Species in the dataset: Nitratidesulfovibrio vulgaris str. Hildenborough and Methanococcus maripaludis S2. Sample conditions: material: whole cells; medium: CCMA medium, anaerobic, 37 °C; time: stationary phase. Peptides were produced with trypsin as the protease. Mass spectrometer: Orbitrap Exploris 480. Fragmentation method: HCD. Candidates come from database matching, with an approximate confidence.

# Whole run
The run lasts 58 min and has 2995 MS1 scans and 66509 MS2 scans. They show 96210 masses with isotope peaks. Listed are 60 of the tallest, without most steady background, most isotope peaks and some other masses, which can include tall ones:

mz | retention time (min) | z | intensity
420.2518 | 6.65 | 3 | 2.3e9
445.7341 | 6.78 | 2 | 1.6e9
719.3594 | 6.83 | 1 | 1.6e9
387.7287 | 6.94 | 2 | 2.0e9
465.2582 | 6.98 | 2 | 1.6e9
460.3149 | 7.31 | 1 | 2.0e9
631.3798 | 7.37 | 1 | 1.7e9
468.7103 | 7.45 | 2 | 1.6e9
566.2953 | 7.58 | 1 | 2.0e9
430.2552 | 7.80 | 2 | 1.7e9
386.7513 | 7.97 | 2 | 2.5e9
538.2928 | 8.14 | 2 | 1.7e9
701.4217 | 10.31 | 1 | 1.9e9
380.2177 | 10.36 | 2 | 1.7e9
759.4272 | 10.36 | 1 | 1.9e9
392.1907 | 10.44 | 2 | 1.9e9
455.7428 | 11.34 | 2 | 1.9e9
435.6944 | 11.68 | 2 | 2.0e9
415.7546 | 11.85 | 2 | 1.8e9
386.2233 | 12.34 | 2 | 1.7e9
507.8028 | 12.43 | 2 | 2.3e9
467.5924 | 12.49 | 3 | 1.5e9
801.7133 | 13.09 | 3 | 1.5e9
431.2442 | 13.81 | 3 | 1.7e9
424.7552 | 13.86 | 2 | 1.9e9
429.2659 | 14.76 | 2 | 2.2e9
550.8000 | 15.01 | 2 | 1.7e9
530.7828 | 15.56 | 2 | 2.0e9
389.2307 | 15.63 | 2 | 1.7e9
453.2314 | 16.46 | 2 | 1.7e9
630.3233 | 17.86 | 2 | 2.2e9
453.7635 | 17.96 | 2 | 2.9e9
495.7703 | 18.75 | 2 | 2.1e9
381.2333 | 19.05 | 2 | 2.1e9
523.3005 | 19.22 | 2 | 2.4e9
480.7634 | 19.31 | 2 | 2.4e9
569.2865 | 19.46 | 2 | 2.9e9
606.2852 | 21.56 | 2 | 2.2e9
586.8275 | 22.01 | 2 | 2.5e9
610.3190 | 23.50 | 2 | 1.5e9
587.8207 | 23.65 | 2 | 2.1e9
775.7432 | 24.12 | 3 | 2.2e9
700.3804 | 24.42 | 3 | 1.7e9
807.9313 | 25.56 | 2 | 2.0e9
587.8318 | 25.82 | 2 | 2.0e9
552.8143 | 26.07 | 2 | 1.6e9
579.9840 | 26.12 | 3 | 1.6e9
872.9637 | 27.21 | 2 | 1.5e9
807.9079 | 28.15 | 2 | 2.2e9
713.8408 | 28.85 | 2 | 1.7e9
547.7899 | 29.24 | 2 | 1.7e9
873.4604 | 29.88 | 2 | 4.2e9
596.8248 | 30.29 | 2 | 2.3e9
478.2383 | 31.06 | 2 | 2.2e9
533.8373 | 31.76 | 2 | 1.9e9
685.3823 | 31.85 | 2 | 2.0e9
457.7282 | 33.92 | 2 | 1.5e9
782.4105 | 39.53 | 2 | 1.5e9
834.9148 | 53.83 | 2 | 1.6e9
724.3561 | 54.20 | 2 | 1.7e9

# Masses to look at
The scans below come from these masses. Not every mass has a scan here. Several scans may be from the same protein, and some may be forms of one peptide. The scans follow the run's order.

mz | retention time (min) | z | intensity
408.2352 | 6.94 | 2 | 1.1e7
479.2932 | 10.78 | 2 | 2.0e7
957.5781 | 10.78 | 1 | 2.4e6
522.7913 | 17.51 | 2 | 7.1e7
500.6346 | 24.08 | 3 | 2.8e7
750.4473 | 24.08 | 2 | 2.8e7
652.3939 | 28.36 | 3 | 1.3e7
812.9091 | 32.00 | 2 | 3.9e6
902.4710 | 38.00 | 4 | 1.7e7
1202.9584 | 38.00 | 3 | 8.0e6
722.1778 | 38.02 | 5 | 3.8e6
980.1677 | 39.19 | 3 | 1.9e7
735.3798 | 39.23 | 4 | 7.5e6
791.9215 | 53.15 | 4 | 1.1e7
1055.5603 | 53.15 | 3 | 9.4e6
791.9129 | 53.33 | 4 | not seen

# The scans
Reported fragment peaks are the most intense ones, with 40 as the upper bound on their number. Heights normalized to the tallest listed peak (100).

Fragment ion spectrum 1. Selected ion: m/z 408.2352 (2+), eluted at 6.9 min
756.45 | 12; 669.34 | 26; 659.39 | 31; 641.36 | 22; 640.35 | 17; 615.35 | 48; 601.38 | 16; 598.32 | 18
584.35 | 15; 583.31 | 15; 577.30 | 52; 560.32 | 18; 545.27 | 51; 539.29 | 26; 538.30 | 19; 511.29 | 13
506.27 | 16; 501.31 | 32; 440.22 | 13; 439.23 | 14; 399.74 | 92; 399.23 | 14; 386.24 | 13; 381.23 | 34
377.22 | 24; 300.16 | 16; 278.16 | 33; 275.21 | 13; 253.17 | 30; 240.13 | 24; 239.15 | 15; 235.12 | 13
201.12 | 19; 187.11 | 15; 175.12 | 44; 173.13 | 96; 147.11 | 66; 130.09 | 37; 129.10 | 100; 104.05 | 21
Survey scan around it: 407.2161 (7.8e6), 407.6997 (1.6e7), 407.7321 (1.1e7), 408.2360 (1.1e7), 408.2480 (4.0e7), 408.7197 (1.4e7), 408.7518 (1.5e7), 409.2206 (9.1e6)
What each peak is: y1 147.11 | y2 275.21 | y4 501.31 | y5 615.35 | b2 201.12 | y1-H2O 129.10 | y1-NH3 130.09 | y3-H2O 386.24 | y5-NH3 598.32 | a2 173.13 | p-H2O^2 399.23
Best candidate: SINPEKK
Match confidence: leaning
Other possibilities: nothing close
From: Uncharacterized protein (MMP0373, Q6M098, Methanococcus maripaludis), if the peptide is right

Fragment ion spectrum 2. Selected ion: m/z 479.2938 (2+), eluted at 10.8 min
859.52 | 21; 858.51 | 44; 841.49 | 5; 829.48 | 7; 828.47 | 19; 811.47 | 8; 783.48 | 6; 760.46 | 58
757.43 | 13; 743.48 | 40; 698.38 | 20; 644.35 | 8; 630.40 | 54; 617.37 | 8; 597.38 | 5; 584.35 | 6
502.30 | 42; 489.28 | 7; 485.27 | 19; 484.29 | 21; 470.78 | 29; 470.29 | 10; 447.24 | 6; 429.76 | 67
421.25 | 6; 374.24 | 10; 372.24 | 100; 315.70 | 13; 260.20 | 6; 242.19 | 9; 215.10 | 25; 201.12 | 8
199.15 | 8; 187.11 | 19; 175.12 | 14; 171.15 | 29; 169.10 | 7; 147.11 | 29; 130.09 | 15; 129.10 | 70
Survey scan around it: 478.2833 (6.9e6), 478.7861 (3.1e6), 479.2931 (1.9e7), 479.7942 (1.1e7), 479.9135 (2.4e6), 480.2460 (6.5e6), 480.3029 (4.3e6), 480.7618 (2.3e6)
What each peak is: y1 147.11 | y2 260.20 | y3 374.24 | y4 502.30 | y5 630.40 | y5^2 315.70 | y6 743.48 | y6^2 372.24 | y7 858.51 | y7^2 429.76 | b2 215.10 | b5 584.35 | b6 698.38 | b7 811.47 | y1-H2O 129.10 | y1-NH3 130.09 | y2-H2O 242.19 | y4-H2O 484.29 | y4-NH3 485.27 | a2 187.11 | a7 783.48 | p-H2O^2 470.29
Best candidate: VDLKQNIK
Match confidence: confident
Other possibilities: nothing close
From: Uncharacterized protein (MMP0373, Q6M098, Methanococcus maripaludis)

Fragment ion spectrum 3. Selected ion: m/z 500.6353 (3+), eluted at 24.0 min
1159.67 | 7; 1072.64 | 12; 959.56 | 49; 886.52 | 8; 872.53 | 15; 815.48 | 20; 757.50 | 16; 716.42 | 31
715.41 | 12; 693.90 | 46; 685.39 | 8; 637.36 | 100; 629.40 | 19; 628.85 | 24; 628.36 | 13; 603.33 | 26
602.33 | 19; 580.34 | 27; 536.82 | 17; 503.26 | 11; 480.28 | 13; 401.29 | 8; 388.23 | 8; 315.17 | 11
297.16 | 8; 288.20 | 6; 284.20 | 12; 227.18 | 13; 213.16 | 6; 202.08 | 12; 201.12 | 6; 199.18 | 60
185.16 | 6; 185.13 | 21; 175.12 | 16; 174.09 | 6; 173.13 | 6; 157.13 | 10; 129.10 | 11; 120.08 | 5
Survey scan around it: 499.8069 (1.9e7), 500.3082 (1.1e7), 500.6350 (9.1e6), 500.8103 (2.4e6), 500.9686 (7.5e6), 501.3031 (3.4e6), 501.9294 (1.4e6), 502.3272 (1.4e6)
What each peak is: y1 175.12 | y2 288.20 | y3 401.29 | y5 629.40 | y6 757.50 | y7 872.53 | y8 959.56 | y8^2 480.28 | y9 1072.64 | y9^2 536.82 | y10 1159.67 | y10^2 580.34 | y11^2 637.36 | y12^2 693.90 | b2 227.18 | y11-NH3^2 628.85 | y12-NH3^2 685.39 | a2 199.18 | int(SL-CO) 173.13 | int(NS-CO) 174.09 | int(VI-CO) 185.16 | int(SL) 201.12 | int(NS) 202.08 | int(VI) 213.16 | int(INS-H2O) 297.16 | int(INS) 315.17
Best candidate: IINSLSDKEVILR
Match confidence: confident
Other possibilities: nothing close
From: Uncharacterized protein (MMP0373, Q6M098, Methanococcus maripaludis)
Probably mixed in: LAVLVDGGVR, charge 2, m/z 499.81; its peaks: b2 185.13 | b3 284.20 | y4 388.23 | y5 503.26 | y6 602.33 | y7 715.41

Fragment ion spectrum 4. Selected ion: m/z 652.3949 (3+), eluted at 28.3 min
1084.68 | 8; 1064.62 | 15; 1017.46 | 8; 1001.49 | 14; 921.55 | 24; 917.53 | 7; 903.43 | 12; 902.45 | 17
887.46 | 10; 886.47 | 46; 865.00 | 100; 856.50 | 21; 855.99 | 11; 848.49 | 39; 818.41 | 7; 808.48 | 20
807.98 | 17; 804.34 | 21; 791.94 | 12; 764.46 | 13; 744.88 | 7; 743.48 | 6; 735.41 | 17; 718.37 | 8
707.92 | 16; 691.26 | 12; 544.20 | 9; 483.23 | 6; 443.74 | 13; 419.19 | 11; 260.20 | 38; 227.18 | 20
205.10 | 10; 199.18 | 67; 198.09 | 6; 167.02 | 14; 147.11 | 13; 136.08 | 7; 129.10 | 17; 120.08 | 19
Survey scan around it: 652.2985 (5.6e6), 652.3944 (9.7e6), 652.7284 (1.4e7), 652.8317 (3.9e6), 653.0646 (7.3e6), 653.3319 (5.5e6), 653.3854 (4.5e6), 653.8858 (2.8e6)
Compared with scan 3, the neutral mass is about 455.28 Da heavier. Recurring here: scan 3's b2. Moved by the same mass, divided by the ion's charge: that scan's y2 to 743.48 (y6 here), y5 to 1084.68 (y9 here), y8^2 to 707.92 (y12^2 here), y9^2 to 764.46 (y13^2 here), y10^2 to 807.98 (y14^2 here).
What each peak is: y1 147.11 | y2 260.20 | y6 743.48 | y9 1084.68 | y12^2 707.92 | y13^2 764.46 | y14^2 807.98 | y15^2 865.00 | y16^2 921.55 | b2 227.18 | b15^2 848.49 | y1-H2O 129.10 | y15-H2O^2 855.99 | a2 199.18 | y14^2 iso1 808.48 | y15-H2O^2 iso1 856.50
Best candidate: IINSLSDKEVILRVDLK
Match confidence: confident
Other possibilities: nothing close
From: Uncharacterized protein (MMP0373, Q6M098, Methanococcus maripaludis)
Probably mixed in: FGVDPASIDEVR, charge 2, m/z 652.83; its peaks: b2 205.10 | b4 419.19 | y6 718.37 | y8 886.47 | y9 1001.49

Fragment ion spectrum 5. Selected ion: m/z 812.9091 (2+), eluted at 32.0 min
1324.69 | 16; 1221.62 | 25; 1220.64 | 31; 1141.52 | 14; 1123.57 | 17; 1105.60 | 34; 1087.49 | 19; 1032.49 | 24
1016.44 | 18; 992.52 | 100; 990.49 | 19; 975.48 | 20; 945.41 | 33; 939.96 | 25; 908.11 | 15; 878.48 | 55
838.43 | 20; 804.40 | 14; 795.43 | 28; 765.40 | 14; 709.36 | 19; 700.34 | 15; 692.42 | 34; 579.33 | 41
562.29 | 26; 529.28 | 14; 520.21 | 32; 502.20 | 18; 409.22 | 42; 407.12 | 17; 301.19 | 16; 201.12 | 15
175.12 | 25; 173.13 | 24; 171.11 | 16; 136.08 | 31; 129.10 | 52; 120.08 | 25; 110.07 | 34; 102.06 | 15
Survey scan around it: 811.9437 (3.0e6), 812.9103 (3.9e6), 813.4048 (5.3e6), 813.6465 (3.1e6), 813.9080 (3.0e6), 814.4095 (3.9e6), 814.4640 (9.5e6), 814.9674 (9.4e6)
What each peak is: y1 175.12 | y3 409.22 | y5 579.33 | y6 692.42 | y8 878.48 | y9 992.52 | y10 1105.60 | y11 1220.64 | b2 171.11 | b5 520.21 | y5-NH3 562.29 | y9-NH3 975.48 | b5-H2O 502.20 | p-NH3^2 804.40 | int(IS-CO) 173.13 | int(IS) 201.12 | int(GSM(ox)D) 407.12 | imm E 102.06 | imm F 120.08
Best candidate: IGSM(ox)DINGELGISFR
Match confidence: confident
Other possibilities: nothing close
From: Uncharacterized protein (MMP0373, Q6M098, Methanococcus maripaludis)

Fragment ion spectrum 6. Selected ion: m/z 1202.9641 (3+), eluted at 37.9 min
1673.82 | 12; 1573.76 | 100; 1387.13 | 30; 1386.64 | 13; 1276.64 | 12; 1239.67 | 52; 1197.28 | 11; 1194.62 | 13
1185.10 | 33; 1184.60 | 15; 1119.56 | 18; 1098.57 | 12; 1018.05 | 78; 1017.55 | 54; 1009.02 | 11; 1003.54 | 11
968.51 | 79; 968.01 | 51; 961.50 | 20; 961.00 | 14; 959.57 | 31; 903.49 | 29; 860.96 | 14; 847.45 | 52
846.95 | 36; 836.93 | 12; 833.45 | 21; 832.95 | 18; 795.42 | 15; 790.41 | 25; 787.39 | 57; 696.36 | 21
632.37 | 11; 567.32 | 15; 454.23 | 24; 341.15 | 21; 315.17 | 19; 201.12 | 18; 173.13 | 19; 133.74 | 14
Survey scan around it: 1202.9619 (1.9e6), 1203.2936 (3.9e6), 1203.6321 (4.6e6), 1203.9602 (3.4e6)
What each peak is: y5 632.37 | y8 903.49 | y10 1119.56 | y14 1573.76 | y14^2 787.39 | y15^2 836.93 | y21^2 1184.60 | b2 201.12 | b3 315.17 | b11 1239.67 | b14^2 790.41 | b15^2 846.95 | b17^2 968.01 | b18^2 1017.55 | b18-NH3^2 1009.02 | a2 173.13 | p-NH3^3 1197.28 | int(NPE) 341.15 | int(INPE) 454.23 | int(PENII) 567.32 | int(PENIIE) 696.36 | b15^2 iso1 847.45 | b17^2 iso1 968.51 | b18^2 iso1 1018.05 | y21^2 iso1 1185.10
Best candidate: SINPEKKAEEIPENIIEVPEEVSEAAEKVEEK
Match confidence: fairly confident
Other possibilities: nothing close
From: Uncharacterized protein (MMP0373, Q6M098, Methanococcus maripaludis)

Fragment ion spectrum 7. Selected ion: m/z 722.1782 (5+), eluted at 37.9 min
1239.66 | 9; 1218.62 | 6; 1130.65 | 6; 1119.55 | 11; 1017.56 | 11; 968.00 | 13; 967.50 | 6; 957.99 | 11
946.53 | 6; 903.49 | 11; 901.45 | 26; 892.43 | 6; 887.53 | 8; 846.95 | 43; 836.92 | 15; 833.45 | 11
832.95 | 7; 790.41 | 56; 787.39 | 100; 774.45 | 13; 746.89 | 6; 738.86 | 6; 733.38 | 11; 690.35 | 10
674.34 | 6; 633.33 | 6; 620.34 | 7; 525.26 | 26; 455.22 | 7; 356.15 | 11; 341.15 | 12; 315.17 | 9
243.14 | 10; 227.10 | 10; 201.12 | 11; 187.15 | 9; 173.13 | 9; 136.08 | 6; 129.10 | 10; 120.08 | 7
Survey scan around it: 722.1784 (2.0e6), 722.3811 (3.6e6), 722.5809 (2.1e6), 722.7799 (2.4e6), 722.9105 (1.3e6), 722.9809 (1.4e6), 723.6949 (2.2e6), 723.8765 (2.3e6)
The same neutral mass as scan 6, in a different charge state and at about the same time. Recurring here: that scan's b11, b14^2, b15^2, b17^2, y8, y10, y14^2 and y15^2.
What each peak is: y8 903.49 | y10 1119.55 | y11 1218.62 | y12^2 674.34 | y13^2 738.86 | y14^2 787.39 | y14^3 525.26 | y15^2 836.92 | y16^2 901.45 | y17^2 957.99 | b2 201.12 | b3 315.17 | b11 1239.66 | b11^2 620.34 | b13^2 733.38 | b14^2 790.41 | b15^2 846.95 | b17^2 968.00 | y1-H2O 129.10 | y16-H2O^2 892.43 | a2 173.13 | int(PE) 227.10 | int(EI) 243.14 | int(NPE) 341.15 | int(PEE) 356.15 | int(EVPE) 455.22
Best candidate: SINPEKKAEEIPENIIEVPEEVSEAAEKVEEK
Match confidence: fairly confident
Other possibilities: nothing close
From: Uncharacterized protein (MMP0373, Q6M098, Methanococcus maripaludis)

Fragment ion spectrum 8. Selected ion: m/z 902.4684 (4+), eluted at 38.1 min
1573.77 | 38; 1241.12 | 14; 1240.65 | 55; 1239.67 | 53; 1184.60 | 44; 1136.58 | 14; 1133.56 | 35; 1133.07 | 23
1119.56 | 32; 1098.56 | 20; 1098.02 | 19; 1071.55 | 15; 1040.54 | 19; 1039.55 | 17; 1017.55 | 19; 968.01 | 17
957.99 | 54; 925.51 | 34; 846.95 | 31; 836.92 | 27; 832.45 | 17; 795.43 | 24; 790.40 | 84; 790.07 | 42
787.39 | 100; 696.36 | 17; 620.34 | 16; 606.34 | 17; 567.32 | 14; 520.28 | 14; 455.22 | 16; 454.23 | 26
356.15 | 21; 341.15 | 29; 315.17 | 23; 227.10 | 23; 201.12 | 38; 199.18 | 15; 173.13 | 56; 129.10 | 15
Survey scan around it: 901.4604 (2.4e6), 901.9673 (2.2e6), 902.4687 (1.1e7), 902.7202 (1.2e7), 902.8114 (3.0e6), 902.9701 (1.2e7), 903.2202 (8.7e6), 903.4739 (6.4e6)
The same neutral mass as scan 7, at another charge and at about the same time. The peaks in common include scan 7's b11^2, b14^2, b15^2, b17^2, y10, y14^2, y15^2 and y17^2.
What each peak is: y7 832.45 | y10 1119.56 | y14 1573.77 | y14^2 787.39 | y15^2 836.92 | y17^2 957.99 | y19^2 1071.55 | y21^2 1184.60 | y21^3 790.07 | b2 201.12 | b3 315.17 | b11 1239.67 | b11^2 620.34 | b14^2 790.40 | b15^2 846.95 | b17^2 968.01 | b18^2 1017.55 | y1-H2O 129.10 | a2 173.13 | int(PE) 227.10 | int(NPE) 341.15 | int(PEE) 356.15 | int(INPE) 454.23 | int(EVPE) 455.22 | int(PENII) 567.32 | int(PENIIE) 696.36
Best candidate: SINPEKKAEEIPENIIEVPEEVSEAAEKVEEK
Match confidence: fairly confident
Other possibilities: nothing close
From: Uncharacterized protein (MMP0373, Q6M098, Methanococcus maripaludis)

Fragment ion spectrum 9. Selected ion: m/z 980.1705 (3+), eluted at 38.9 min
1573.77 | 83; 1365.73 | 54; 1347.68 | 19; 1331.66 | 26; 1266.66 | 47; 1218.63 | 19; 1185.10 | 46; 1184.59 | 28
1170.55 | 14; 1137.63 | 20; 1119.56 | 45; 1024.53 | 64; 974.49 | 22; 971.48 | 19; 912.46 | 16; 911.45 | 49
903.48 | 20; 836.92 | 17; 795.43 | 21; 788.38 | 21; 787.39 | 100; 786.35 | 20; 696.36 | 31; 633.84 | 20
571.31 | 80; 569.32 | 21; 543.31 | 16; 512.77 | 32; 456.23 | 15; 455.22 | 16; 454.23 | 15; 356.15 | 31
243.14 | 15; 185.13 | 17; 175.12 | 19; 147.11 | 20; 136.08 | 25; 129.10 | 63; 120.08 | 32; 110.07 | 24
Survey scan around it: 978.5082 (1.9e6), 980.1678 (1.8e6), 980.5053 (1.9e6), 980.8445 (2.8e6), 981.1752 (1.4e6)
Relative to scan 8, the neutral mass is about 668.35 Da lighter. Recurring here: scan 8's y10, y14, y14^2, y15^2 and y21^2. Shifted by that mass, divided by the ion's charge: scan 8's b11 to 571.31 (b5 here), b14^2 to 456.23 (b8^2 here), b15^2 to 512.77 (b9^2 here), b17^2 to 633.84 (b11^2 here).
What each peak is: y1 147.11 | y8 903.48 | y10 1119.56 | y11 1218.63 | y12 1347.68 | y14 1573.77 | y14^2 787.39 | y15^2 836.92 | y21^2 1184.59 | b5 571.31 | b8 911.45 | b8^2 456.23 | b9 1024.53 | b9^2 512.77 | b10 1137.63 | b10^2 569.32 | b11 1266.66 | b11^2 633.84 | b12 1365.73 | y1-H2O 129.10 | a5 543.31 | p-NH3^3 974.49 | int(EI) 243.14 | int(PEE) 356.15 | int(IPEN) 454.23 | int(EVPE) 455.22 | int(PENIIE) 696.36 | y21^2 iso1 1185.10
Best candidate: KAEEIPENIIEVPEEVSEAAEKVEEK
Match confidence: fairly confident
Other possibilities: nothing close
From: Uncharacterized protein (MMP0373, Q6M098, Methanococcus maripaludis)

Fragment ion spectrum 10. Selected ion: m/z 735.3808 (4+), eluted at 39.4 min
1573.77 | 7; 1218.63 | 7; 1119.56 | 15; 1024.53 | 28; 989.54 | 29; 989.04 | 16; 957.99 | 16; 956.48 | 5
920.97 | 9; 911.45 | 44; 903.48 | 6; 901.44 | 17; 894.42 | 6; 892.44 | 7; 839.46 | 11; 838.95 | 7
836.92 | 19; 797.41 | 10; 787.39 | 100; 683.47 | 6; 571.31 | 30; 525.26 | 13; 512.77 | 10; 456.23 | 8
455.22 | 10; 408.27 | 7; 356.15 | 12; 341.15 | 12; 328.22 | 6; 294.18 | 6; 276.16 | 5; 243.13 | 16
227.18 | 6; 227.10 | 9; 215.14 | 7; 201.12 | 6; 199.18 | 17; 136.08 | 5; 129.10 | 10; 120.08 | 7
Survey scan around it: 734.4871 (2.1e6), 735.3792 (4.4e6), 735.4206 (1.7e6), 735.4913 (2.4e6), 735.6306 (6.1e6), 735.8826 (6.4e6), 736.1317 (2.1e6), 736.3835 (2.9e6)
The same neutral mass as scan 9, at another charge and at about the same time. Recurring here: that scan's b9, b9^2, y8, y10, y11, y14, y14^2 and y15^2.
What each peak is: y2 276.16 | y8 903.48 | y10 1119.56 | y11 1218.63 | y14 1573.77 | y14^2 787.39 | y14^3 525.26 | y15^2 836.92 | y16^2 901.44 | y17^2 957.99 | b5 571.31 | b7 797.41 | b8 911.45 | b8^2 456.23 | b9 1024.53 | b9^2 512.77 | y1-H2O 129.10 | y16-H2O^2 892.44 | b8-NH3 894.42 | int(II-CO) 199.18 | int(EI-CO) 215.14 | int(PE) 227.10 | int(II) 227.18 | int(EI) 243.13 | int(PEN) 341.15 | int(PEE) 356.15 | int(EVPE) 455.22
Best candidate: KAEEIPENIIEVPEEVSEAAEKVEEK
Match confidence: fairly confident
Other possibilities: nothing close
From: Uncharacterized protein (MMP0373, Q6M098, Methanococcus maripaludis)

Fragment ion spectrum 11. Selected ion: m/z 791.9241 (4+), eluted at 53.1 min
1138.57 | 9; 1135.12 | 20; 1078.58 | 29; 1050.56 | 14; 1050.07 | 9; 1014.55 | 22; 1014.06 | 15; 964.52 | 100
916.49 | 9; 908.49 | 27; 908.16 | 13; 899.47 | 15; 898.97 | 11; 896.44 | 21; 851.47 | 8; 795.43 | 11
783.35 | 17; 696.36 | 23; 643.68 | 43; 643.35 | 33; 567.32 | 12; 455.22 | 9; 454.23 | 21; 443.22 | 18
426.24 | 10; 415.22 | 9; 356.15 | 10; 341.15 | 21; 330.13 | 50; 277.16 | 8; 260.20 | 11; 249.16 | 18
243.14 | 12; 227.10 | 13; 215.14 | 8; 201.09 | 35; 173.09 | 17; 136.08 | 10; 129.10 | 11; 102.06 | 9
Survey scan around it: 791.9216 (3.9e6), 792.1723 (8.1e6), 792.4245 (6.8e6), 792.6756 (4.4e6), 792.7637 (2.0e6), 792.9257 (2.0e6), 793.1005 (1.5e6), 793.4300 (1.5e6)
What each peak is: y2 260.20 | y15^2 851.47 | y17^2 964.52 | y17^3 643.35 | y18^2 1014.06 | y19^2 1078.58 | y20^2 1135.12 | y24^3 908.16 | b2 201.09 | b3 330.13 | b4 443.22 | b7 783.35 | b8 896.44 | b10 1138.57 | a2 173.09 | a4 415.22 | int(EI-CO) 215.14 | int(PE) 227.10 | int(EI) 243.14 | int(PEN) 341.15 | int(PEE) 356.15 | int(IPEN) 454.23 | int(PENII) 567.32 | int(PENIIE) 696.36 | imm E 102.06 | y17^3 iso1 643.68 | y24^3 iso1 908.49 | y18^2 iso1 1014.55
Best candidate: AEEIPENIIEVPEEVSEAAEKVEEKLKI
Match confidence: fairly confident
Other possibilities: nothing close
From: Uncharacterized protein (MMP0373, Q6M098, Methanococcus maripaludis)

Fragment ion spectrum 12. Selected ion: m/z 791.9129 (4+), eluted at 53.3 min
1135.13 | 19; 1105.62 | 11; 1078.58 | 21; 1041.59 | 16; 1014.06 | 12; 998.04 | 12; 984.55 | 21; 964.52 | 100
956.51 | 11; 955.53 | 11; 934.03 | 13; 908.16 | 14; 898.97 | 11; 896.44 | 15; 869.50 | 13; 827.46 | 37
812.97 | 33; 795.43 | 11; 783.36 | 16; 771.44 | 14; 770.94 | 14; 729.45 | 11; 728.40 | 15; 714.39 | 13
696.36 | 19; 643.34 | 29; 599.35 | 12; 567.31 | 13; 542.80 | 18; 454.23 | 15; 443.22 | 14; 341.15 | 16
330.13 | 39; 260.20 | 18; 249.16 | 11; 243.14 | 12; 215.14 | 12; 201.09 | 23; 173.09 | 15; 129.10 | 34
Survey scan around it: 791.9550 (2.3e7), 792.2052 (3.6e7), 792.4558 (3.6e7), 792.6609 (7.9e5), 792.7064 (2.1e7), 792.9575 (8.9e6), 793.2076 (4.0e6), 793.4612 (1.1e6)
The same precursor as scan 11 and at about the same time. Shared peaks include scan 11's b8, y2, y17^2, y17^3, y18^2, y19^2, y20^2 and y24^3.
What each peak is: y2 260.20 | y17^2 964.52 | y17^3 643.34 | y18^2 1014.06 | y19^2 1078.58 | y20^2 1135.13 | y24^3 908.16 | b2 201.09 | b3 330.13 | b4 443.22 | b7 783.36 | b8 896.44 | y17-H2O^2 955.53 | a2 173.09 | int(EI-CO) 215.14 | int(EI) 243.14 | int(PEN) 341.15 | int(IPEN) 454.23 | int(PENII) 567.31 | int(PENIIE) 696.36
Best candidate: AEEIPENIIEVPEEVSEAAEKVEEKLKI
Match confidence: fairly confident
Other possibilities: nothing close
From: Uncharacterized protein (MMP0373, Q6M098, Methanococcus maripaludis)

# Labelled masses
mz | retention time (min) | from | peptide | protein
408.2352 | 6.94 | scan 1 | SINPEKK (uncertain) | Uncharacterized protein (Q6M098), if the peptide is right
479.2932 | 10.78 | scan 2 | VDLKQNIK | Uncharacterized protein (Q6M098)
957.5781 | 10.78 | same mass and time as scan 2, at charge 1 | VDLKQNIK | Uncharacterized protein (Q6M098)
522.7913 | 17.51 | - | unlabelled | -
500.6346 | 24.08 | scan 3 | IINSLSDKEVILR | Uncharacterized protein (Q6M098)
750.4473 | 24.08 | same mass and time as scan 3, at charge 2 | IINSLSDKEVILR | Uncharacterized protein (Q6M098)
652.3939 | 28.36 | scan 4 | IINSLSDKEVILRVDLK | Uncharacterized protein (Q6M098)
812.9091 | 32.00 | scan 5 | IGSM(ox)DINGELGISFR | Uncharacterized protein (Q6M098)
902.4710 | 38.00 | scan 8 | SINPEKKAEEIPENIIEVPEEVSEAAEKVEEK | Uncharacterized protein (Q6M098)
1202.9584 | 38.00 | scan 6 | SINPEKKAEEIPENIIEVPEEVSEAAEKVEEK | Uncharacterized protein (Q6M098)
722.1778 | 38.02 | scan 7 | SINPEKKAEEIPENIIEVPEEVSEAAEKVEEK | Uncharacterized protein (Q6M098)
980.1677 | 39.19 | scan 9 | KAEEIPENIIEVPEEVSEAAEKVEEK | Uncharacterized protein (Q6M098)
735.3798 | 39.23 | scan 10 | KAEEIPENIIEVPEEVSEAAEKVEEK | Uncharacterized protein (Q6M098)
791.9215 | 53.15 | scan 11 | AEEIPENIIEVPEEVSEAAEKVEEKLKI | Uncharacterized protein (Q6M098)
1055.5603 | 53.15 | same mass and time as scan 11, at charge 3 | AEEIPENIIEVPEEVSEAAEKVEEKLKI | Uncharacterized protein (Q6M098)
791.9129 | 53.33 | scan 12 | AEEIPENIIEVPEEVSEAAEKVEEKLKI | Uncharacterized protein (Q6M098)

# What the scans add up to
- Scans 2, 3, 4, 5, 6, 7, 8, 9, 10, 11 and 12: 7 peptides of Uncharacterized protein (MMP0373, Q6M098, Methanococcus maripaludis). These scans cover residues 7-27 and 33-82 of its 82 residues. Scan 1 may belong here too.